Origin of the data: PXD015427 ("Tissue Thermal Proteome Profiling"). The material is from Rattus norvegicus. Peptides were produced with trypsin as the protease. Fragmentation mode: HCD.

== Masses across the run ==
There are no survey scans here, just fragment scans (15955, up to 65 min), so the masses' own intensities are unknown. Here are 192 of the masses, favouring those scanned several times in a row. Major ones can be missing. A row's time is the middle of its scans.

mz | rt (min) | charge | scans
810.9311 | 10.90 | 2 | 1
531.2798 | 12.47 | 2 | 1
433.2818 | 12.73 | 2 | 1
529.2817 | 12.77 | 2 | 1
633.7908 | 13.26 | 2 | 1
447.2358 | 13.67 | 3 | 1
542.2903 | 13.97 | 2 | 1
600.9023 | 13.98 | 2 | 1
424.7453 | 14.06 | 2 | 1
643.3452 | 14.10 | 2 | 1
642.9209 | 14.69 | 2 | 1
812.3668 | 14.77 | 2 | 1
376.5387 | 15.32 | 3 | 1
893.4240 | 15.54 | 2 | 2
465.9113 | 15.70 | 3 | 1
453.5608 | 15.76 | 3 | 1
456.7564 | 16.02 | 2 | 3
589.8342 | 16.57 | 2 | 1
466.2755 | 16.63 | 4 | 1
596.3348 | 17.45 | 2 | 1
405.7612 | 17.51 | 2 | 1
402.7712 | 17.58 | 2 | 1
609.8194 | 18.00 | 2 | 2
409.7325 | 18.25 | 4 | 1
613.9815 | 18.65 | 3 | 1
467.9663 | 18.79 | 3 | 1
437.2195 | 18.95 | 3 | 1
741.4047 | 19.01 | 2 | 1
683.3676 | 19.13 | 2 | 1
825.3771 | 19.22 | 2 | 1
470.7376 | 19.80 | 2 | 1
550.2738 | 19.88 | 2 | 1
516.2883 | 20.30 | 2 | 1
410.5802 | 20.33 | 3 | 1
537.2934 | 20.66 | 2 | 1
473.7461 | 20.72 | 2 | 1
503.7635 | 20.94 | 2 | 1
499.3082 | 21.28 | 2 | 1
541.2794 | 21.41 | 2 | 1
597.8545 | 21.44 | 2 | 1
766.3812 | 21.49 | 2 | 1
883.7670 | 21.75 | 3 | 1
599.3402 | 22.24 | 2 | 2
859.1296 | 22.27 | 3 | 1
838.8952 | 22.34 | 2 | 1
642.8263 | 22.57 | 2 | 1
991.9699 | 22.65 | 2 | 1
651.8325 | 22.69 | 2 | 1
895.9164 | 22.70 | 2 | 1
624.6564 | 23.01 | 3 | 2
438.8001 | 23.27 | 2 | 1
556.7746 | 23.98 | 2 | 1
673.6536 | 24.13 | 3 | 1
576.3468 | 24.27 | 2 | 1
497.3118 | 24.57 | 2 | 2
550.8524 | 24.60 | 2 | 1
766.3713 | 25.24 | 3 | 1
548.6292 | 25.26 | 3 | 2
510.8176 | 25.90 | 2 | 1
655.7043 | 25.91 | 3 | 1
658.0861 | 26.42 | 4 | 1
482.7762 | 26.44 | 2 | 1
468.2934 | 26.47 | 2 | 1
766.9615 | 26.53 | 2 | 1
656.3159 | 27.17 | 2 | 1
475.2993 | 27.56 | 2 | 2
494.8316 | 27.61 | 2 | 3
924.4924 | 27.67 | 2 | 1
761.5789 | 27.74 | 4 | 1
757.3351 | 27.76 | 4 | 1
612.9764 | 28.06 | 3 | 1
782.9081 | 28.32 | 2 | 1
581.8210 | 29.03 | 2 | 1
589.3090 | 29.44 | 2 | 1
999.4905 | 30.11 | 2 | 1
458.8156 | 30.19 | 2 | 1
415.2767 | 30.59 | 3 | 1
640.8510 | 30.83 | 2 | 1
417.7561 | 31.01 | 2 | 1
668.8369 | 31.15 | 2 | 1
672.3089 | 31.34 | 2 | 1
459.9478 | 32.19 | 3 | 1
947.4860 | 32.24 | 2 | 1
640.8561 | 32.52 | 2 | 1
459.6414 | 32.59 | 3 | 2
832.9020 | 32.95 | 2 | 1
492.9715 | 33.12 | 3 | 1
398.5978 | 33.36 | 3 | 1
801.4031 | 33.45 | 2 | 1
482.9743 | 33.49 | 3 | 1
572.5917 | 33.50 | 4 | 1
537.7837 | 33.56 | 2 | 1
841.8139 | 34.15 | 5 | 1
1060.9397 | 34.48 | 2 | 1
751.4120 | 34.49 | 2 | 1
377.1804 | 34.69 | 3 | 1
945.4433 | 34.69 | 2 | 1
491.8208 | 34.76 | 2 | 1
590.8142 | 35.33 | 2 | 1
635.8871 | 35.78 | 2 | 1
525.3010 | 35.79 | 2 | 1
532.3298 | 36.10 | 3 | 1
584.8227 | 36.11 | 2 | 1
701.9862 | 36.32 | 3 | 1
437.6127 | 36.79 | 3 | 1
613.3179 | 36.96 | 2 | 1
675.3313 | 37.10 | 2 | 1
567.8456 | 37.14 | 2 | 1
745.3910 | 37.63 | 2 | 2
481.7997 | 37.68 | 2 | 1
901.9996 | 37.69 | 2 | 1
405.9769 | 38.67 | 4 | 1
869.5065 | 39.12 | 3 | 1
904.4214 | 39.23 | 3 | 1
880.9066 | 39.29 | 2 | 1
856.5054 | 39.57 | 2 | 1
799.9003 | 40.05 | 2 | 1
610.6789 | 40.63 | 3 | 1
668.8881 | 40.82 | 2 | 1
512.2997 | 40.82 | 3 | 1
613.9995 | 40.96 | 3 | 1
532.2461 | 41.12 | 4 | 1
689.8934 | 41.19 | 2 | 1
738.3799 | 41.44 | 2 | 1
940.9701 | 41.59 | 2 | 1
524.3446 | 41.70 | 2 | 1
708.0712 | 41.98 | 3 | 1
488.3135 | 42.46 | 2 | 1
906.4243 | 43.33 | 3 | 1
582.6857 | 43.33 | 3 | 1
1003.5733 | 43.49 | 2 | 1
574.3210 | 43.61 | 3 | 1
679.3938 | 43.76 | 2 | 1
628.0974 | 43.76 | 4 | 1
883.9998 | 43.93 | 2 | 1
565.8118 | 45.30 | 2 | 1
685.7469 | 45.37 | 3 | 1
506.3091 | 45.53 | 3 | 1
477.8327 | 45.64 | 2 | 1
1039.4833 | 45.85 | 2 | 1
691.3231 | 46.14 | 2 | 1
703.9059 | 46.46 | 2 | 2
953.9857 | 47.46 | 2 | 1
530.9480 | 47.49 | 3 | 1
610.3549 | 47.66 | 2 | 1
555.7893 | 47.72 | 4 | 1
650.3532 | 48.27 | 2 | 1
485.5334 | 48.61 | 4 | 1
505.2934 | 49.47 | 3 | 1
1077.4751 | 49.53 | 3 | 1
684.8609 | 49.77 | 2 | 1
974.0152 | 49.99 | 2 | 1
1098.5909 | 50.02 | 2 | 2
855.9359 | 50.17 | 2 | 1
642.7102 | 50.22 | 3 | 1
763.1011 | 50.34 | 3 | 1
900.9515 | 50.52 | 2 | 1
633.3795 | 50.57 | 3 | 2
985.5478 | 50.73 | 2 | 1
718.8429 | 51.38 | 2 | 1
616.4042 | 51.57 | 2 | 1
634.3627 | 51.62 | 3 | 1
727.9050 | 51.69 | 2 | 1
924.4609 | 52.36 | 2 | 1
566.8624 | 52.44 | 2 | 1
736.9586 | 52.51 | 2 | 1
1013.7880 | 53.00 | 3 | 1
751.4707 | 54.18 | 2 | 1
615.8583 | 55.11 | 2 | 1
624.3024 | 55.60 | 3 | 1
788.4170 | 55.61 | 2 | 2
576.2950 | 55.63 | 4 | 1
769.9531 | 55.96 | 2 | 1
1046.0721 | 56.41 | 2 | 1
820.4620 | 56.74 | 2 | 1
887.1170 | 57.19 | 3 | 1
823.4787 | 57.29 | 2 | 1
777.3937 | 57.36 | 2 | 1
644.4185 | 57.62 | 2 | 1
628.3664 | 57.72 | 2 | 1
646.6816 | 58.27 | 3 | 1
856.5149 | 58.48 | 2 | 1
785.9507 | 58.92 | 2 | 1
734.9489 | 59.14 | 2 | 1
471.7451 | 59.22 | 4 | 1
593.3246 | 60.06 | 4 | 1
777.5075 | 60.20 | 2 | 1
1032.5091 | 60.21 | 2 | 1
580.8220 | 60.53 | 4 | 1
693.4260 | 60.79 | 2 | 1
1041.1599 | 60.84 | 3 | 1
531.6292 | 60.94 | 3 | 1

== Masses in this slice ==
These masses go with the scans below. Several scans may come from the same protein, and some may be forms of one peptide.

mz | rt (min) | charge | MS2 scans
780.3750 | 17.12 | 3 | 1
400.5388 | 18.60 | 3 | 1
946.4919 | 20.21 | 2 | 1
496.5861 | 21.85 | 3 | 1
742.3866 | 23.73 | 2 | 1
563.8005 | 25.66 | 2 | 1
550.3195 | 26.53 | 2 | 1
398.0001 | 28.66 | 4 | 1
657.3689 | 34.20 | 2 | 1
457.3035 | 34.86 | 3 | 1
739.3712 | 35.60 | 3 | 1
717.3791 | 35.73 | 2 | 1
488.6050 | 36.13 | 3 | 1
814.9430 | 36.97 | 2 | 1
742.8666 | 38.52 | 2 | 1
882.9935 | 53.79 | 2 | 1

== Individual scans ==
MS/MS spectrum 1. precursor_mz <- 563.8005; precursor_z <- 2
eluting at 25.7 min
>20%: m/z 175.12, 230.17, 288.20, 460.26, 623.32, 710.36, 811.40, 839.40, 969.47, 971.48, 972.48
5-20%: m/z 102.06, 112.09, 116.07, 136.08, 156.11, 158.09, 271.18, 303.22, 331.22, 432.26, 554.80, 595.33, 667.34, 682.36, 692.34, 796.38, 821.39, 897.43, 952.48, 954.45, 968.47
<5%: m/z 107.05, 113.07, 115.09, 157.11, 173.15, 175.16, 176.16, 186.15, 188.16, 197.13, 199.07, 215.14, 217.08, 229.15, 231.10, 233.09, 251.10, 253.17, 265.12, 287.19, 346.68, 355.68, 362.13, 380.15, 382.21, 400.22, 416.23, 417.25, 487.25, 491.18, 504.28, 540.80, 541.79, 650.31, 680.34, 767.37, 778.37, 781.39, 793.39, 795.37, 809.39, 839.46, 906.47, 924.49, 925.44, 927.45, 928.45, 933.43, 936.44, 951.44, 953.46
Peak assignments:
m/z 175.12: y1
m/z 288.20: y2
m/z 417.25: y3
m/z 504.28: y4
m/z 667.34: y5
m/z 796.38: y6
m/z 331.22: b1
m/z 460.26: b2
m/z 623.32: b3
m/z 710.36: b4
m/z 839.40: b5
m/z 952.48: b6
m/z 157.11: y1-H2O
m/z 158.09: y1-NH3
m/z 271.18: y2-NH3
m/z 400.22: y3-NH3
m/z 487.25: y4-NH3
m/z 650.31: y5-NH3
m/z 778.37: y6-H2O
m/z 692.34: b4-H2O
m/z 821.39: b5-H2O
m/z 303.22: a1
m/z 432.26: a2
m/z 595.33: a3
m/z 682.36: a4
m/z 811.40: a5
m/z 924.49: a6
m/z 554.80: precursor-H2O^2
m/z 199.07: SE-H2O internal
m/z 217.08: SE internal
m/z 233.09: YS-H2O internal
m/z 251.10: YS internal
m/z 362.13: EYS-H2O internal
m/z 380.15: EYS internal
m/z 102.06: immonium E
m/z 112.09: immonium R-NH3
m/z 136.08: immonium Y
m/z 230.17: cleaved tag
Ranking:
* [+229.1629]-TEYSEIR, 99%
Source protein: CMRF35-like molecule 8 (Cd300a, A2TGX5)

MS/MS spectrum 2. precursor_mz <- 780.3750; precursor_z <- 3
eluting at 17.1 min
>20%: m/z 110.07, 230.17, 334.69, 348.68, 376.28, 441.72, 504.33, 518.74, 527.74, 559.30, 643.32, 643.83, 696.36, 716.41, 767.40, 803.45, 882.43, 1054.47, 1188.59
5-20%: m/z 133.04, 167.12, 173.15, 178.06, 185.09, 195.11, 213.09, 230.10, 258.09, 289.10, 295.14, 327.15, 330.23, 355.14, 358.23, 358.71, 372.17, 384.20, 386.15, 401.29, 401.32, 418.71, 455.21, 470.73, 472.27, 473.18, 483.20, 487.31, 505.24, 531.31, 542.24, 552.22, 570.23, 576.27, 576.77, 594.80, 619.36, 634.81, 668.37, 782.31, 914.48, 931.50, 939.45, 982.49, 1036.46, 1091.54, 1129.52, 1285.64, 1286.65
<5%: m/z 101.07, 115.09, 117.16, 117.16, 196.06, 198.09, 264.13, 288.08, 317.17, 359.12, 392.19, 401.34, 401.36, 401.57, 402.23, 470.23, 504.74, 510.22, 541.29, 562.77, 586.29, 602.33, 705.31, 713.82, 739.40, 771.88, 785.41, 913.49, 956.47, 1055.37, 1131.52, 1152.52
Peak assignments:
m/z 376.28: y1
m/z 504.33: y2
m/z 619.36: y3
m/z 716.41: y4
m/z 358.71: y4^2
m/z 803.45: y5
m/z 402.23: y5^2
m/z 931.50: y6
m/z 1091.54: y7
m/z 1188.59: y8
m/z 594.80: y8^2
m/z 1285.64: y9
m/z 643.32: y9^2
m/z 358.23: b1
m/z 472.27: b2
m/z 559.30: b3
m/z 696.36: b4
m/z 348.68: b4^2
m/z 767.40: b5
m/z 384.20: b5^2
m/z 882.43: b6
m/z 441.72: b6^2
m/z 939.45: b7
m/z 470.23: b7^2
m/z 1054.47: b8
m/z 527.74: b8^2
m/z 576.27: b9^2
m/z 487.31: y2-NH3
m/z 602.33: y3-NH3
m/z 913.49: y6-H2O
m/z 914.48: y6-NH3
m/z 586.29: y8-NH3^2
m/z 634.81: y9-NH3^2
m/z 541.29: b3-H2O
m/z 1036.46: b8-H2O
m/z 518.74: b8-H2O^2
m/z 330.23: a1
m/z 531.31: a3
m/z 668.37: a4
m/z 739.40: a5
m/z 167.12: PP-CO internal
m/z 185.09: SP internal
m/z 195.11: PP internal
m/z 213.09: DP internal
m/z 230.10: PC[+57.0215]-CO internal
m/z 258.09: PC[+57.0215] internal
m/z 288.08: N[+0.9840]GD internal
m/z 289.10: C[+57.0215]Q internal
m/z 355.14: PPC[+57.0215] internal
m/z 359.12: AN[+0.9840]GD internal
m/z 386.15: PC[+57.0215]Q internal
m/z 473.18: PC[+57.0215]QS internal
m/z 483.20: PPC[+57.0215]Q internal
m/z 570.23: PPC[+57.0215]QS internal
m/z 101.07: immonium Q
m/z 110.07: immonium H
m/z 133.04: immonium C(cam)
m/z 230.17: cleaved tag
m/z 576.77: b9^2 M+1
m/z 643.83: y9^2 M+1
m/z 1286.65: y9 M+1
Ranking:
* [+229.1629]-QNSHAN[+0.9840]GDPPC[+57.0215]QSPDQK[+229.1629], 99%
Source protein: CMRF35-like molecule 8 (Cd300a, A2TGX5)

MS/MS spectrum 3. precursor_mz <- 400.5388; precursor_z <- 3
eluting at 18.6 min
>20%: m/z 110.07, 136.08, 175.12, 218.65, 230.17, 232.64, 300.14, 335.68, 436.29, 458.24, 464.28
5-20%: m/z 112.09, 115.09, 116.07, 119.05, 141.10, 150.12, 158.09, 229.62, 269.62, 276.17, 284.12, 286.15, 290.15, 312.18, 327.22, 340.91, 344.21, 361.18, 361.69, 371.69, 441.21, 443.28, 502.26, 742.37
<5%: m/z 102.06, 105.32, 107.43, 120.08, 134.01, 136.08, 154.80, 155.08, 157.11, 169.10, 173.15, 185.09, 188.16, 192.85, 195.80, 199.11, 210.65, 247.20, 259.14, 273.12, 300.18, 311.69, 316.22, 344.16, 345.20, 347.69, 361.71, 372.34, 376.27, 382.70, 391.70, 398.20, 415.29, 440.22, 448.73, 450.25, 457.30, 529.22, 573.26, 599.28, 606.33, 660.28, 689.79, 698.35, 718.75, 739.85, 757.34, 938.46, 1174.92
Peak assignments:
m/z 175.12: y1
m/z 290.15: y2
m/z 361.18: y3
m/z 458.24: y4
m/z 229.62: y4^2
m/z 573.26: y5
m/z 327.22: b1
m/z 464.28: b2
m/z 232.64: b2^2
m/z 742.37: b4
m/z 371.69: b4^2
m/z 157.11: y1-H2O
m/z 158.09: y1-NH3
m/z 273.12: y2-NH3
m/z 344.16: y3-NH3
m/z 440.22: y4-H2O
m/z 441.21: y4-NH3
m/z 436.29: a2
m/z 141.10: PA-CO internal
m/z 169.10: PA internal
m/z 284.12: DPA internal
m/z 110.07: immonium H
m/z 112.09: immonium R-NH3
m/z 136.08: immonium Y
m/z 230.17: cleaved tag
Ranking:
* [+229.1629]-PHYDPADR, 99%
Source protein: non-specific serine/threonine protein kinase (Map4k4, A0A0G2K7W4)

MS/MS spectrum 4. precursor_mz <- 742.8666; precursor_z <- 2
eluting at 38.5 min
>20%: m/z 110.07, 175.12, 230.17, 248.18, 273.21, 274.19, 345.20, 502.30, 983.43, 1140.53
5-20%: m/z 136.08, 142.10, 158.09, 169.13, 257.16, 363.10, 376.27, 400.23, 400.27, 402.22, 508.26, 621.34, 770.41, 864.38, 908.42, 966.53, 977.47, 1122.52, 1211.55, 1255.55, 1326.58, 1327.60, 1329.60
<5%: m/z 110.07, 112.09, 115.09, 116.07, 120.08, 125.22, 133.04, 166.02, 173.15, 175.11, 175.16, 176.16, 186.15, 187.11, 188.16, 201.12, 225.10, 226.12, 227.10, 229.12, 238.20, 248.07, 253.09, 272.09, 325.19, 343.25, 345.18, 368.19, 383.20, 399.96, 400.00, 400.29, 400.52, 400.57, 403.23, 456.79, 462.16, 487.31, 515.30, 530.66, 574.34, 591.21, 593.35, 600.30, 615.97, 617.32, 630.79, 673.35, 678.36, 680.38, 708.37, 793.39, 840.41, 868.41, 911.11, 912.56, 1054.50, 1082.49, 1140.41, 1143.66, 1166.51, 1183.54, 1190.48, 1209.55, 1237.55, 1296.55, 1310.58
Peak assignments:
m/z 175.12: y1
m/z 274.19: y2
m/z 403.23: y3
m/z 502.30: y4
m/z 617.32: y5
m/z 864.38: y7
m/z 977.47: y8
m/z 1140.53: y9
m/z 345.20: b1
m/z 508.26: b2
m/z 621.34: b3
m/z 708.37: b4
m/z 868.41: b5
m/z 983.43: b6
m/z 1082.49: b7
m/z 1211.55: b8
m/z 158.09: y1-NH3
m/z 257.16: y2-NH3
m/z 600.30: y5-NH3
m/z 1122.52: y9-H2O
m/z 593.35: a3
m/z 680.38: a4
m/z 840.41: a5
m/z 1183.54: a8
m/z 201.12: LS internal
m/z 229.12: VE internal
m/z 248.07: SC[+57.0215] internal
m/z 363.10: SC[+57.0215]D internal
m/z 462.16: SC[+57.0215]DV internal
m/z 112.09: immonium R-NH3
m/z 133.04: immonium C(cam)
m/z 136.08: immonium Y
m/z 230.17: cleaved tag
Ranking:
* [+229.1629]-N[+0.9840]YLSC[+57.0215]DVEVR, 99%
Source protein: Glycerol-3-phosphate dehydrogenase, mitochondrial (Gpd2, P35571)

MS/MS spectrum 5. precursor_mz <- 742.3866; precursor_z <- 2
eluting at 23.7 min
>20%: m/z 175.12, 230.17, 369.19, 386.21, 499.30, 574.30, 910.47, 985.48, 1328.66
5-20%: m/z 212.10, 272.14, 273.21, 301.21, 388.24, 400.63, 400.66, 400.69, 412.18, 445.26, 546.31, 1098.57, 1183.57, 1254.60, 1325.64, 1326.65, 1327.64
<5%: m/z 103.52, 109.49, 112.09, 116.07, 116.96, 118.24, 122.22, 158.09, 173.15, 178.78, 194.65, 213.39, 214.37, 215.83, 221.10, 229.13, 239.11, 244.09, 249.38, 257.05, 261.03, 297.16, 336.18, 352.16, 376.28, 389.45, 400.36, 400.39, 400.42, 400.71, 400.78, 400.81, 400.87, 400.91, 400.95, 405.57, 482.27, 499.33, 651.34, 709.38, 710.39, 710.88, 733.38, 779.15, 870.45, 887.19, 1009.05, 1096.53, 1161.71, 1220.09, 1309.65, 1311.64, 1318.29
Peak assignments:
m/z 175.12: y1
m/z 386.21: y3
m/z 499.30: y4
m/z 910.47: y8
m/z 1096.53: y10
m/z 1183.57: y11
m/z 301.21: b1
m/z 388.24: b2
m/z 445.26: b3
m/z 574.30: b4
m/z 870.45: b7
m/z 985.48: b8
m/z 1098.57: b9
m/z 1309.65: b11
m/z 158.09: y1-NH3
m/z 272.14: y2-NH3
m/z 369.19: y3-NH3
m/z 482.27: y4-NH3
m/z 273.21: a1
m/z 546.31: a4
m/z 733.38: precursor-H2O^2
m/z 212.10: PN internal
m/z 244.09: QD internal
m/z 297.16: PAQ internal
m/z 412.18: PAQD internal
m/z 112.09: immonium R-NH3
m/z 230.17: cleaved tag
Ranking:
* [+229.1629]-ASGEPAQDLPNR, 99%
Source protein: Triggering receptor expressed on myeloid cells-like 1 (Treml1, D3ZYT6)

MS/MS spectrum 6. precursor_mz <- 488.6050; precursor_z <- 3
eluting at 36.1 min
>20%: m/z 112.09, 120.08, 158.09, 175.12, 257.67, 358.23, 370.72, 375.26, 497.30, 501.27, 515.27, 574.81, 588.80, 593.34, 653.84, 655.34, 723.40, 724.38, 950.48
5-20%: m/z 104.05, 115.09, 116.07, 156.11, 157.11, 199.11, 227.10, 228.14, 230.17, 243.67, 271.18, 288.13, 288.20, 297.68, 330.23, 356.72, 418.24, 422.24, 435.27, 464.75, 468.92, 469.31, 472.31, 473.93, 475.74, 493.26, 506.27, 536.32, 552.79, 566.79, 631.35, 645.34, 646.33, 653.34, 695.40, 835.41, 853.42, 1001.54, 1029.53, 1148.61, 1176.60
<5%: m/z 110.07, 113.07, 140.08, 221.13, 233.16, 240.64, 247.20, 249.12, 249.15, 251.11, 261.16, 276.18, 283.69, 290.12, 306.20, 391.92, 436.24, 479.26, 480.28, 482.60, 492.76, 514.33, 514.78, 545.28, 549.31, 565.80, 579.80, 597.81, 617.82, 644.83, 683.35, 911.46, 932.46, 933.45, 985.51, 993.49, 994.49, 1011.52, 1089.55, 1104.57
Peak assignments:
m/z 175.12: y1
m/z 288.20: y2
m/z 435.27: y3
m/z 536.32: y4
m/z 593.34: y5
m/z 724.38: y6
m/z 853.42: y7
m/z 950.48: y8
m/z 475.74: y8^2
m/z 358.23: b1
m/z 514.33: b2
m/z 257.67: b2^2
m/z 306.20: b3^2
m/z 370.72: b4^2
m/z 436.24: b5^2
m/z 464.75: b6^2
m/z 1029.53: b7
m/z 515.27: b7^2
m/z 1176.60: b8
m/z 588.80: b8^2
m/z 157.11: y1-H2O
m/z 158.09: y1-NH3
m/z 271.18: y2-NH3
m/z 418.24: y3-NH3
m/z 835.41: y7-H2O
m/z 932.46: y8-H2O
m/z 933.45: y8-NH3
m/z 1089.55: y9-NH3
m/z 545.28: y9-NH3^2
m/z 497.30: b2-NH3
m/z 249.15: b2-NH3^2
m/z 297.68: b3-NH3^2
m/z 723.40: b4-NH3
m/z 911.46: b6-NH3
m/z 1011.52: b7-H2O
m/z 506.27: b7-H2O^2
m/z 579.80: b8-H2O^2
m/z 330.23: a1
m/z 1001.54: a7
m/z 1148.61: a8
m/z 482.60: precursor-H2O^3
m/z 199.11: PE-CO internal
m/z 221.13: TF-CO internal
m/z 227.10: PE internal
m/z 233.16: FL-CO internal
m/z 249.12: TF internal
m/z 261.16: FL internal
m/z 290.12: MGT internal
m/z 104.05: immonium M
m/z 112.09: immonium R-NH3
m/z 120.08: immonium F
m/z 230.17: cleaved tag
Ranking:
* [+229.1629]-QRPEMGTFLR, 99%
Source protein: Transmembrane protein 245 (Tmem245, D3ZXD8)

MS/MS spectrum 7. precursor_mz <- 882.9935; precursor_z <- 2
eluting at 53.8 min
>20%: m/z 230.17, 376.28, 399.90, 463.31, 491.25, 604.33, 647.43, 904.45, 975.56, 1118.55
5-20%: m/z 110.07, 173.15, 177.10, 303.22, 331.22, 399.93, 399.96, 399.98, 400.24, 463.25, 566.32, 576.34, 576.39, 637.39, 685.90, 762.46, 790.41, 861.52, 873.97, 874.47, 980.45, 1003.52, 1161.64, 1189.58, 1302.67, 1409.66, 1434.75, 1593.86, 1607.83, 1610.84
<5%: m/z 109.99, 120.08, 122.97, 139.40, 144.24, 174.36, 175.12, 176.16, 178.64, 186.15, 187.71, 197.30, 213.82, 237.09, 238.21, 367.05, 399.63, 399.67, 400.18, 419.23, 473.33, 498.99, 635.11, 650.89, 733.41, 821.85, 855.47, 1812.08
Peak assignments:
m/z 376.28: y1
m/z 463.31: y2
m/z 576.39: y3
m/z 647.43: y4
m/z 762.46: y5
m/z 861.52: y6
m/z 975.56: y7
m/z 1161.64: y8
m/z 1434.75: y10
m/z 331.22: b1
m/z 491.25: b2
m/z 604.33: b3
m/z 790.41: b4
m/z 904.45: b5
m/z 1003.52: b6
m/z 1118.55: b7
m/z 1189.58: b8
m/z 1302.67: b9
m/z 303.22: a1
m/z 463.25: a2
m/z 576.34: a3
m/z 873.97: precursor-H2O^2
m/z 874.47: precursor-NH3^2
m/z 400.18: NVDA internal
m/z 230.17: cleaved tag
Ranking:
* [+229.1629]-TC[+57.0215]LWNVDAISK[+229.1629], 99%
Source protein: Hsp90 co-chaperone Cdc37-like 1 (Cdc37l1, Q5XIC3)

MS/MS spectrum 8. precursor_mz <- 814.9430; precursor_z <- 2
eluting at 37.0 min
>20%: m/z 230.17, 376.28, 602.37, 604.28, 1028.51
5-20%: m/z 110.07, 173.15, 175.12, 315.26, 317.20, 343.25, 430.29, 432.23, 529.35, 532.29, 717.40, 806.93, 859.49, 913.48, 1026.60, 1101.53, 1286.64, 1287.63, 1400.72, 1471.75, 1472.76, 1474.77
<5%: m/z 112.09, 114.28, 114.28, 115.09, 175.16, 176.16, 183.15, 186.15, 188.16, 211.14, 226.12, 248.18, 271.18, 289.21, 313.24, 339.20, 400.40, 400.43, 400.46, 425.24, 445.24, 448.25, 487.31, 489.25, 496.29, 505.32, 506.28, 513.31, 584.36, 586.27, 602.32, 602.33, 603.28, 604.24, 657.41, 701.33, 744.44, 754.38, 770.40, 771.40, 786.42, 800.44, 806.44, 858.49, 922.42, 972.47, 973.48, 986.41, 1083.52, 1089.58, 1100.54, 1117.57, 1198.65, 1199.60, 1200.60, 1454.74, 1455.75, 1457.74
Peak assignments:
m/z 175.12: y1
m/z 513.31: y4
m/z 770.40: y6
m/z 343.25: b1
m/z 430.29: b2
m/z 529.35: b3
m/z 657.41: b4
m/z 744.44: b5
m/z 858.49: b6
m/z 271.18: y2-NH3
m/z 496.29: y4-NH3
m/z 315.26: a1
m/z 112.09: immonium R-NH3
m/z 230.17: cleaved tag
m/z 771.40: y6 M+1
m/z 859.49: b6 M+1
Ranking:
* [+229.1629]-LSVQSNPC[+57.0215]PQLR at M+1, 80%
Source protein: C3H1-type domain-containing protein (Zc3h11a, A0ABK0LL44), if the peptide is right

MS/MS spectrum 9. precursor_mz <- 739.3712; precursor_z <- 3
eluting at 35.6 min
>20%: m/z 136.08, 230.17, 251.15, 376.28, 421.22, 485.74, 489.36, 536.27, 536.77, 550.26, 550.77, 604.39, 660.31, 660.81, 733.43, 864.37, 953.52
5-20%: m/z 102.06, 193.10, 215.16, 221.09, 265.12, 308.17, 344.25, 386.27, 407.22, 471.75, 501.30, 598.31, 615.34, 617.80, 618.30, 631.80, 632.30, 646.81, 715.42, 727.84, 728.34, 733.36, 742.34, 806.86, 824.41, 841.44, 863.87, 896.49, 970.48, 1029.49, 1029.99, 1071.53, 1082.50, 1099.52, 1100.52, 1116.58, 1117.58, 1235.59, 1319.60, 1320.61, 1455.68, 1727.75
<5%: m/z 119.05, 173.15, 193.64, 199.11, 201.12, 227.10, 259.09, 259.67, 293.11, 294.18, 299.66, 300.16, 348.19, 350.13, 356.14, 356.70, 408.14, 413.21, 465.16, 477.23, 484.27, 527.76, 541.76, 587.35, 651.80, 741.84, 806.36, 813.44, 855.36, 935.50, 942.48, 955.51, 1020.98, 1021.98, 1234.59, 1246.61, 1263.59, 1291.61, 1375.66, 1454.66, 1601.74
Peak assignments:
m/z 376.28: y1
m/z 489.36: y2
m/z 604.39: y3
m/z 733.43: y4
m/z 896.49: y5
m/z 953.52: y6
m/z 1116.58: y7
m/z 386.27: b1
m/z 193.64: b1^2
m/z 501.30: b2
m/z 251.15: b2^2
m/z 615.34: b3
m/z 308.17: b3^2
m/z 356.70: b4^2
m/z 841.44: b5
m/z 421.22: b5^2
m/z 970.48: b6
m/z 485.74: b6^2
m/z 1099.52: b7
m/z 550.26: b7^2
m/z 631.80: b8^2
m/z 1319.60: b9
m/z 660.31: b9^2
m/z 741.84: b10^2
m/z 806.36: b11^2
m/z 863.87: b12^2
m/z 715.42: y4-H2O
m/z 935.50: y6-H2O
m/z 484.27: b2-NH3
m/z 598.31: b3-NH3
m/z 299.66: b3-NH3^2
m/z 348.19: b4-NH3^2
m/z 824.41: b5-NH3
m/z 477.23: b6-NH3^2
m/z 1082.50: b7-NH3
m/z 855.36: b12-NH3^2
m/z 587.35: a3
m/z 813.44: a5
m/z 942.48: a6
m/z 1071.53: a7
m/z 1291.61: a9
m/z 733.36: precursor-NH3^3
m/z 193.10: YG-CO internal
m/z 199.11: PE-CO internal
m/z 221.09: YG internal
m/z 227.10: PE internal
m/z 259.09: EE internal
m/z 265.12: EY-CO internal
m/z 293.11: EY internal
m/z 350.13: EYG internal
m/z 356.14: PEE internal
m/z 408.14: YED internal
m/z 465.16: GYED internal
m/z 102.06: immonium E
m/z 136.08: immonium Y
m/z 230.17: cleaved tag
m/z 300.16: b3-NH3^2 M+1
m/z 550.77: b7^2 M+1
m/z 632.30: b8^2 M+1
m/z 660.81: b9^2 M+1
m/z 742.34: b10^2 M+1
m/z 806.86: b11^2 M+1
m/z 864.37: b12^2 M+1
m/z 1100.52: b7 M+1
m/z 1117.58: y7 M+1
m/z 1320.61: b9 M+1
Ranking:
* [+229.1629]-RDNPEEEYGYEDLK[+229.1629] at M+1, 99%
Source protein: HBS1-like protein (Hbs1l, Q6AXM7)

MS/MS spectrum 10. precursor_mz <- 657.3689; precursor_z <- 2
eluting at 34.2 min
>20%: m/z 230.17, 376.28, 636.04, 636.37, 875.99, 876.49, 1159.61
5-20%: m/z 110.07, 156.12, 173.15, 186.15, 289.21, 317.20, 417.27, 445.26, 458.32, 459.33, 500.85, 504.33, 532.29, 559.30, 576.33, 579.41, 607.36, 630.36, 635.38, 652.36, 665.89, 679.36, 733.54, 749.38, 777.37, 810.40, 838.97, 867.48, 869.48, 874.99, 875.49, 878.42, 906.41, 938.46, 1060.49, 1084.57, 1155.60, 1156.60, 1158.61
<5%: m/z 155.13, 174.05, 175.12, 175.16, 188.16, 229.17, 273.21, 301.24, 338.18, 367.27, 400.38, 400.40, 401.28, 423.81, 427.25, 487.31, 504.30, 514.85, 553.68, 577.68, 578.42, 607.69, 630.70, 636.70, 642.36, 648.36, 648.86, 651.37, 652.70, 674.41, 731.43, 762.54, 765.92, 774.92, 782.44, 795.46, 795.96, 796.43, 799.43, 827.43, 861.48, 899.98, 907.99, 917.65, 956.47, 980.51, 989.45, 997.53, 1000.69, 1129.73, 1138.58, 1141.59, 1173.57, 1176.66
Peak assignments:
m/z 376.28: y1
m/z 504.33: y2
m/z 635.38: y3
m/z 782.44: y4
m/z 869.48: y5
m/z 997.53: y6
m/z 317.20: b1
m/z 445.26: b2
m/z 532.29: b3
m/z 679.36: b4
m/z 810.40: b5
m/z 938.46: b6
m/z 487.31: y2-NH3
m/z 980.51: y6-NH3
m/z 427.25: b2-H2O
m/z 289.21: a1
m/z 417.27: a2
m/z 504.30: a3
m/z 651.37: a4
m/z 648.36: precursor-H2O^2
m/z 648.86: precursor-NH3^2
m/z 230.17: cleaved tag
Ranking:
* [+229.1629]-SQSFMQK[+229.1629], 99%
Source protein: Hsp90 co-chaperone Cdc37-like 1 (Cdc37l1, Q5XIC3)

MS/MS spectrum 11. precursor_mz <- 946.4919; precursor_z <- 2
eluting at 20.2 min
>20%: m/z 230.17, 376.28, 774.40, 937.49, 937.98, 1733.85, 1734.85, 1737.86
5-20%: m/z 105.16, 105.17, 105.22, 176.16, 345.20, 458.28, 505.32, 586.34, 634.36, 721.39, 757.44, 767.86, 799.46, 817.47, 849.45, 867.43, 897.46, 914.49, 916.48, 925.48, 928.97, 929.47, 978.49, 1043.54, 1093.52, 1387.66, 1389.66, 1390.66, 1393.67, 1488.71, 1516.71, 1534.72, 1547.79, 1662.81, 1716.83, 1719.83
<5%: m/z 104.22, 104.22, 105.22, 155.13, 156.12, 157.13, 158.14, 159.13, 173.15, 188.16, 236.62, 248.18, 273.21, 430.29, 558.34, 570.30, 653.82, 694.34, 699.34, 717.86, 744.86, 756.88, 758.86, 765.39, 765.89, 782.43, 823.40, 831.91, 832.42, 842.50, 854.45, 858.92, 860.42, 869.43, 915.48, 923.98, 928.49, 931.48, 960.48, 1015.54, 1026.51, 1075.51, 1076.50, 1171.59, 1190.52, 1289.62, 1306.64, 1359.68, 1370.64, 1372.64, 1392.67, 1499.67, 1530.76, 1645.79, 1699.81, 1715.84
Peak assignments:
m/z 376.28: y1
m/z 505.32: y2
m/z 634.36: y3
m/z 721.39: y4
m/z 849.45: y5
m/z 978.49: y6
m/z 1093.52: y7
m/z 1306.64: y9
m/z 653.82: y9^2
m/z 717.86: y10^2
m/z 1547.79: y11
m/z 774.40: y11^2
m/z 345.20: b1
m/z 458.28: b2
m/z 586.34: b3
m/z 799.46: b5
m/z 914.49: b6
m/z 1043.54: b7
m/z 1171.59: b8
m/z 1387.66: b10
m/z 694.34: b10^2
m/z 1516.71: b11
m/z 758.86: b11^2
m/z 832.42: y5-NH3
m/z 960.48: y6-H2O
m/z 1075.51: y7-H2O
m/z 1076.50: y7-NH3
m/z 1289.62: y9-NH3
m/z 1530.76: y11-NH3
m/z 765.39: y11-H2O^2
m/z 765.89: y11-NH3^2
m/z 782.43: b5-NH3
m/z 897.46: b6-NH3
m/z 1026.51: b7-NH3
m/z 1370.64: b10-NH3
m/z 1499.67: b11-NH3
m/z 430.29: a2
m/z 558.34: a3
m/z 1015.54: a7
m/z 1488.71: a11
m/z 937.49: precursor-H2O^2
m/z 937.98: precursor-NH3^2
m/z 230.17: cleaved tag
Ranking:
* [+229.1629]-DLQGRDEQSEEK[+229.1629], 99%
Source protein: Myosin-9 (Myh9, Q62812)

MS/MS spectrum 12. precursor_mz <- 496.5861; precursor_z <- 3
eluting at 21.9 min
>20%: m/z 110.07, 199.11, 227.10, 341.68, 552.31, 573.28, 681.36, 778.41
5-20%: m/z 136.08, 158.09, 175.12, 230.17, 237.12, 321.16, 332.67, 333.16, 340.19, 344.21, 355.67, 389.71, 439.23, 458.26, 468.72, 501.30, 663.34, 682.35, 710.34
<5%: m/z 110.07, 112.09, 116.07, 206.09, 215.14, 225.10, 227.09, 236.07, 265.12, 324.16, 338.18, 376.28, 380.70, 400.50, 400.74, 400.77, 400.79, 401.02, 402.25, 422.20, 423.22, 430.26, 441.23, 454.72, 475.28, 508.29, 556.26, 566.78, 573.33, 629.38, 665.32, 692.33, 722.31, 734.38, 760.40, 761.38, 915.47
Peak assignments:
m/z 175.12: y1
m/z 338.18: y2
m/z 439.23: y3
m/z 552.31: y4
m/z 681.36: y5
m/z 778.41: y6
m/z 389.71: y6^2
m/z 915.47: y7
m/z 344.21: b1
m/z 458.26: b2
m/z 573.28: b3
m/z 710.34: b4
m/z 355.67: b4^2
m/z 468.72: b6^2
m/z 158.09: y1-NH3
m/z 321.16: y2-NH3
m/z 422.20: y3-NH3
m/z 663.34: y5-H2O
m/z 332.67: y5-NH3^2
m/z 760.40: y6-H2O
m/z 761.38: y6-NH3
m/z 380.70: y6-H2O^2
m/z 441.23: b2-NH3
m/z 556.26: b3-NH3
m/z 692.33: b4-H2O
m/z 566.78: b8-H2O^2
m/z 430.26: a2
m/z 682.35: a4
m/z 199.11: PE-CO internal
m/z 215.14: IT internal
m/z 227.10: PE internal
m/z 237.12: TY-CO internal
m/z 265.12: TY internal
m/z 340.19: PEI internal
m/z 110.07: immonium H
m/z 112.09: immonium R-NH3
m/z 136.08: immonium Y
m/z 230.17: cleaved tag
Ranking:
* [+229.1629]-NNDHPEITYR, 99%
Source protein: Disheveled-associated activator of morphogenesis 1 (Daam1, A0A8I6GM04)

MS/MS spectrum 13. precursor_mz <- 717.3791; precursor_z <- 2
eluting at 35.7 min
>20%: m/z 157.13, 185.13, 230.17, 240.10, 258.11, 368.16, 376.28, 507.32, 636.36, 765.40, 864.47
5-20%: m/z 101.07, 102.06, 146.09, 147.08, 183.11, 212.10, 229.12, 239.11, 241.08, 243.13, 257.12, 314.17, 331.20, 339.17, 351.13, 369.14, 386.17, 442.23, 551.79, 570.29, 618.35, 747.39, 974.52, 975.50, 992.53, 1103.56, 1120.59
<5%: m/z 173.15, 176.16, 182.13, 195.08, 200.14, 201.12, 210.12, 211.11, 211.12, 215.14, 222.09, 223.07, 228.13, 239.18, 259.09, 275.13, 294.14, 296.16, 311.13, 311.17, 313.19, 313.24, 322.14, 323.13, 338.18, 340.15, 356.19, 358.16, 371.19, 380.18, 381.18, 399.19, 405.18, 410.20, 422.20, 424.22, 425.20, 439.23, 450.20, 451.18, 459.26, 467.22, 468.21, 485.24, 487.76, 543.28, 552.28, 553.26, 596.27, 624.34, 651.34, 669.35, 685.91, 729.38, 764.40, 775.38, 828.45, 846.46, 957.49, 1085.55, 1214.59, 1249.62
Peak assignments:
m/z 376.28: y1
m/z 507.32: y2
m/z 636.36: y3
m/z 765.40: y4
m/z 864.47: y5
m/z 992.53: y6
m/z 1120.59: y7
m/z 1249.62: y8
m/z 185.13: b2
m/z 314.17: b3
m/z 442.23: b4
m/z 570.29: b5
m/z 669.35: b6
m/z 618.35: y3-H2O
m/z 747.39: y4-H2O
m/z 846.46: y5-H2O
m/z 974.52: y6-H2O
m/z 975.50: y6-NH3
m/z 487.76: y6-H2O^2
m/z 1103.56: y7-NH3
m/z 551.79: y7-H2O^2
m/z 296.16: b3-H2O
m/z 424.22: b4-H2O
m/z 425.20: b4-NH3
m/z 553.26: b5-NH3
m/z 651.34: b6-H2O
m/z 157.13: a2
m/z 200.14: QV-CO internal
m/z 201.12: VE-CO internal
m/z 211.11: VE-H2O internal
m/z 215.14: LE-CO internal
m/z 228.13: QV internal
m/z 229.12: VE internal
m/z 240.10: EQ-H2O internal
m/z 241.08: EE-H2O internal
m/z 243.13: LE internal
m/z 257.12: QQ internal
m/z 258.11: EQ internal
m/z 259.09: EE internal
m/z 356.19: QQV internal
m/z 358.16: VEE internal
m/z 368.16: EQQ-H2O internal
m/z 371.19: LEQ internal
m/z 386.17: EQQ internal
m/z 485.24: EQQV internal
m/z 101.07: immonium Q
m/z 102.06: immonium E
m/z 230.17: cleaved tag
Ranking:
* ALEQQVEEMK[+229.1629], 99%
Source protein: Myosin-9 (Myh9, Q62812)

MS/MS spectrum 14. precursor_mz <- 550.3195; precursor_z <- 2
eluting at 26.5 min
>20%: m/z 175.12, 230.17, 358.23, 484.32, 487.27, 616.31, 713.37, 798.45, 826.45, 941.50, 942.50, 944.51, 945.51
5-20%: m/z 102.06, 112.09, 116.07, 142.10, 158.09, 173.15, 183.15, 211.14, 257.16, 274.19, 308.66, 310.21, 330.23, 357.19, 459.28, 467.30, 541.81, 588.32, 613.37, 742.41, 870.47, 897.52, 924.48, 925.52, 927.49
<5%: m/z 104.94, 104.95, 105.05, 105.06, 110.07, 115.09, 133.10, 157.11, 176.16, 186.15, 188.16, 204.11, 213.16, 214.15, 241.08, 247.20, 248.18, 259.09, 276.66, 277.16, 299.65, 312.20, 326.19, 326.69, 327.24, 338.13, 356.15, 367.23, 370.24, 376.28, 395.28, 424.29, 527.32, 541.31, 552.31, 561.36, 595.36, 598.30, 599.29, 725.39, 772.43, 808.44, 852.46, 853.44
Peak assignments:
m/z 175.12: y1
m/z 274.19: y2
m/z 484.32: y4
m/z 613.37: y5
m/z 742.41: y6
m/z 358.23: b1
m/z 487.27: b2
m/z 616.31: b3
m/z 713.37: b4
m/z 826.45: b5
m/z 925.52: b6
m/z 157.11: y1-H2O
m/z 158.09: y1-NH3
m/z 257.16: y2-NH3
m/z 370.24: y3-NH3
m/z 467.30: y4-NH3
m/z 595.36: y5-H2O
m/z 725.39: y6-NH3
m/z 598.30: b3-H2O
m/z 599.29: b3-NH3
m/z 808.44: b5-H2O
m/z 330.23: a1
m/z 459.28: a2
m/z 588.32: a3
m/z 798.45: a5
m/z 897.52: a6
m/z 541.31: precursor-H2O^2
m/z 541.81: precursor-NH3^2
m/z 183.15: PL-CO internal
m/z 211.14: PL internal
m/z 213.16: LV internal
m/z 241.08: EE-H2O internal
m/z 259.09: EE internal
m/z 310.21: PLV internal
m/z 338.13: EEP-H2O internal
m/z 356.15: EEP internal
m/z 102.06: immonium E
m/z 112.09: immonium R-NH3
m/z 230.17: cleaved tag
Ranking:
* [+229.1629]-QEEPLVR, 99%
Source protein: C3H1-type domain-containing protein (Zc3h11a, A0ABK0LL44)

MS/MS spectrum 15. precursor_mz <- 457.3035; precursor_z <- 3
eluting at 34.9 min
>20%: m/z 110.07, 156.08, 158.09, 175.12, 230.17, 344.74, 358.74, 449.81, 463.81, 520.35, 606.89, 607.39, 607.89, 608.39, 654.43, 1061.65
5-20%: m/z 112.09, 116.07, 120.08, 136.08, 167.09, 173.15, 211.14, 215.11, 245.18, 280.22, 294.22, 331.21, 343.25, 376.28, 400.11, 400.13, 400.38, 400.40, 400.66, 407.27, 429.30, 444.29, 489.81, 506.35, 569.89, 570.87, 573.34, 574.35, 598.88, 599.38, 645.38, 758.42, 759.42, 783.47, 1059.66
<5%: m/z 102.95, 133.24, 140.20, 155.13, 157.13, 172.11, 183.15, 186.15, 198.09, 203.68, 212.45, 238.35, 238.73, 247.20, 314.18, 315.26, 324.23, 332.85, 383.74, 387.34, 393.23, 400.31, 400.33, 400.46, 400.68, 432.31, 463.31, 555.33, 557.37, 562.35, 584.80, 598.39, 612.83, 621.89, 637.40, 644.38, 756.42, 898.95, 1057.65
Peak assignments:
m/z 175.12: y1
m/z 331.21: y3
m/z 444.29: y4
m/z 557.37: y5
m/z 654.43: y6
m/z 783.47: y7
m/z 294.22: b1^2
m/z 358.74: b2^2
m/z 407.27: b3^2
m/z 463.81: b4^2
m/z 520.35: b5^2
m/z 569.89: b6^2
m/z 158.09: y1-NH3
m/z 215.11: y2-NH3
m/z 314.18: y3-NH3
m/z 324.23: PLI internal
m/z 112.09: immonium R-NH3
m/z 230.17: cleaved tag
Ranking:
* [+229.1629]-K[+229.1629]EPLIVGR, 99%
Source protein: cysteine--tRNA ligase (Cars2, A0A8I5ZXZ9)

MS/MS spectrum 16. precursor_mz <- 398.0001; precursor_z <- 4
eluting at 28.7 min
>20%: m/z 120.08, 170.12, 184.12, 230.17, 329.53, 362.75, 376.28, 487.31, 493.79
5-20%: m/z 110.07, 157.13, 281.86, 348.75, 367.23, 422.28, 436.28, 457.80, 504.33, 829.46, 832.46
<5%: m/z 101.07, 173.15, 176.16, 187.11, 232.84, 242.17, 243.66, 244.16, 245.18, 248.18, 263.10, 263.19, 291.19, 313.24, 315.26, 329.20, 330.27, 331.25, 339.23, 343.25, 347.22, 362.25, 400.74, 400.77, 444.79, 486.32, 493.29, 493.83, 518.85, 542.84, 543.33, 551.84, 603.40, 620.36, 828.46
Peak assignments:
m/z 376.28: y1
m/z 504.33: y2
m/z 603.40: y3
m/z 367.23: b1
m/z 184.12: b1^2
m/z 362.75: b2^2
m/z 242.17: b2^3
m/z 436.28: b3^2
m/z 291.19: b3^3
m/z 493.79: b4^2
m/z 329.53: b4^3
m/z 543.33: b5^2
m/z 486.32: y2-H2O
m/z 487.31: y2-NH3
m/z 244.16: y2-NH3^2
m/z 339.23: a1
m/z 263.10: FD internal
m/z 620.36: K[+229.1629]FD internal
m/z 101.07: immonium Q
m/z 110.07: immonium H
m/z 120.08: immonium F
m/z 230.17: cleaved tag
Ranking:
* [+229.1629]-HK[+229.1629]FDVQK[+229.1629], 99%
Source protein: HBS1-like protein (Hbs1l, Q6AXM7)

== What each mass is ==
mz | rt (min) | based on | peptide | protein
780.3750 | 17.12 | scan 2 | [+229.1629]-QNSHAN[+0.9840]GDPPC[+57.0215]QSPDQK[+229.1629] | Cd300a
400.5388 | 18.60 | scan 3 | [+229.1629]-PHYDPADR | Map4k4
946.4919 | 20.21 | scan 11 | [+229.1629]-DLQGRDEQSEEK[+229.1629] | Myh9
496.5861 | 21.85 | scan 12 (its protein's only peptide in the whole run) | [+229.1629]-NNDHPEITYR | Daam1 (rests on one peptide)
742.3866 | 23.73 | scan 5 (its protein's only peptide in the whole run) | [+229.1629]-ASGEPAQDLPNR | Treml1 (rests on one peptide)
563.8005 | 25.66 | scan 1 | [+229.1629]-TEYSEIR | Cd300a
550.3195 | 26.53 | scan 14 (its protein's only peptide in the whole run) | [+229.1629]-QEEPLVR | Zc3h11a (rests on one peptide)
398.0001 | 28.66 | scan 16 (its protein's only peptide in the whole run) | [+229.1629]-HK[+229.1629]FDVQK[+229.1629] | Hbs1l (rests on one peptide)
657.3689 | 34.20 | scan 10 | [+229.1629]-SQSFMQK[+229.1629] | Cdc37l1
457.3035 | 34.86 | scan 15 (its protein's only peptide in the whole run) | [+229.1629]-K[+229.1629]EPLIVGR | Cars2 (rests on one peptide)
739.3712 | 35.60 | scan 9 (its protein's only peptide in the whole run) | [+229.1629]-RDNPEEEYGYEDLK[+229.1629] at M+1 | Hbs1l (rests on one peptide)
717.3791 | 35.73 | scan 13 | ALEQQVEEMK[+229.1629] | Myh9
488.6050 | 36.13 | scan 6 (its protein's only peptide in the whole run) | [+229.1629]-QRPEMGTFLR | Tmem245 (rests on one peptide)
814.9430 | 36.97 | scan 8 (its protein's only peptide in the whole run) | [+229.1629]-LSVQSNPC[+57.0215]PQLR at M+1 (uncertain) | Zc3h11a, if the peptide is right (rests on one peptide)
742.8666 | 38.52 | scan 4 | [+229.1629]-N[+0.9840]YLSC[+57.0215]DVEVR | Gpd2
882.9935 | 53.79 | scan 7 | [+229.1629]-TC[+57.0215]LWNVDAISK[+229.1629] | Cdc37l1

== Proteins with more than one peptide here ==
- Scans 1 and 2: 2 peptides of CMRF35-like molecule 8 (Cd300a, A2TGX5). These scans cover residues 276-299 of its 310 residues.
- Scans 7 and 10: 2 peptides of Hsp90 co-chaperone Cdc37-like 1 (Cdc37l1, Q5XIC3). These scans cover residues 123-133 and 154-160 of its 335 residues.
- Scans 9 and 16: 2 peptides of HBS1-like protein (Hbs1l, Q6AXM7). These scans cover residues 45-58 and 104-110 of its 679 residues.
- Scans 11 and 13: 2 peptides of Myosin-9 (Myh9, Q62812). These scans cover residues 1530-1539 and 1573-1584 of its 1961 residues.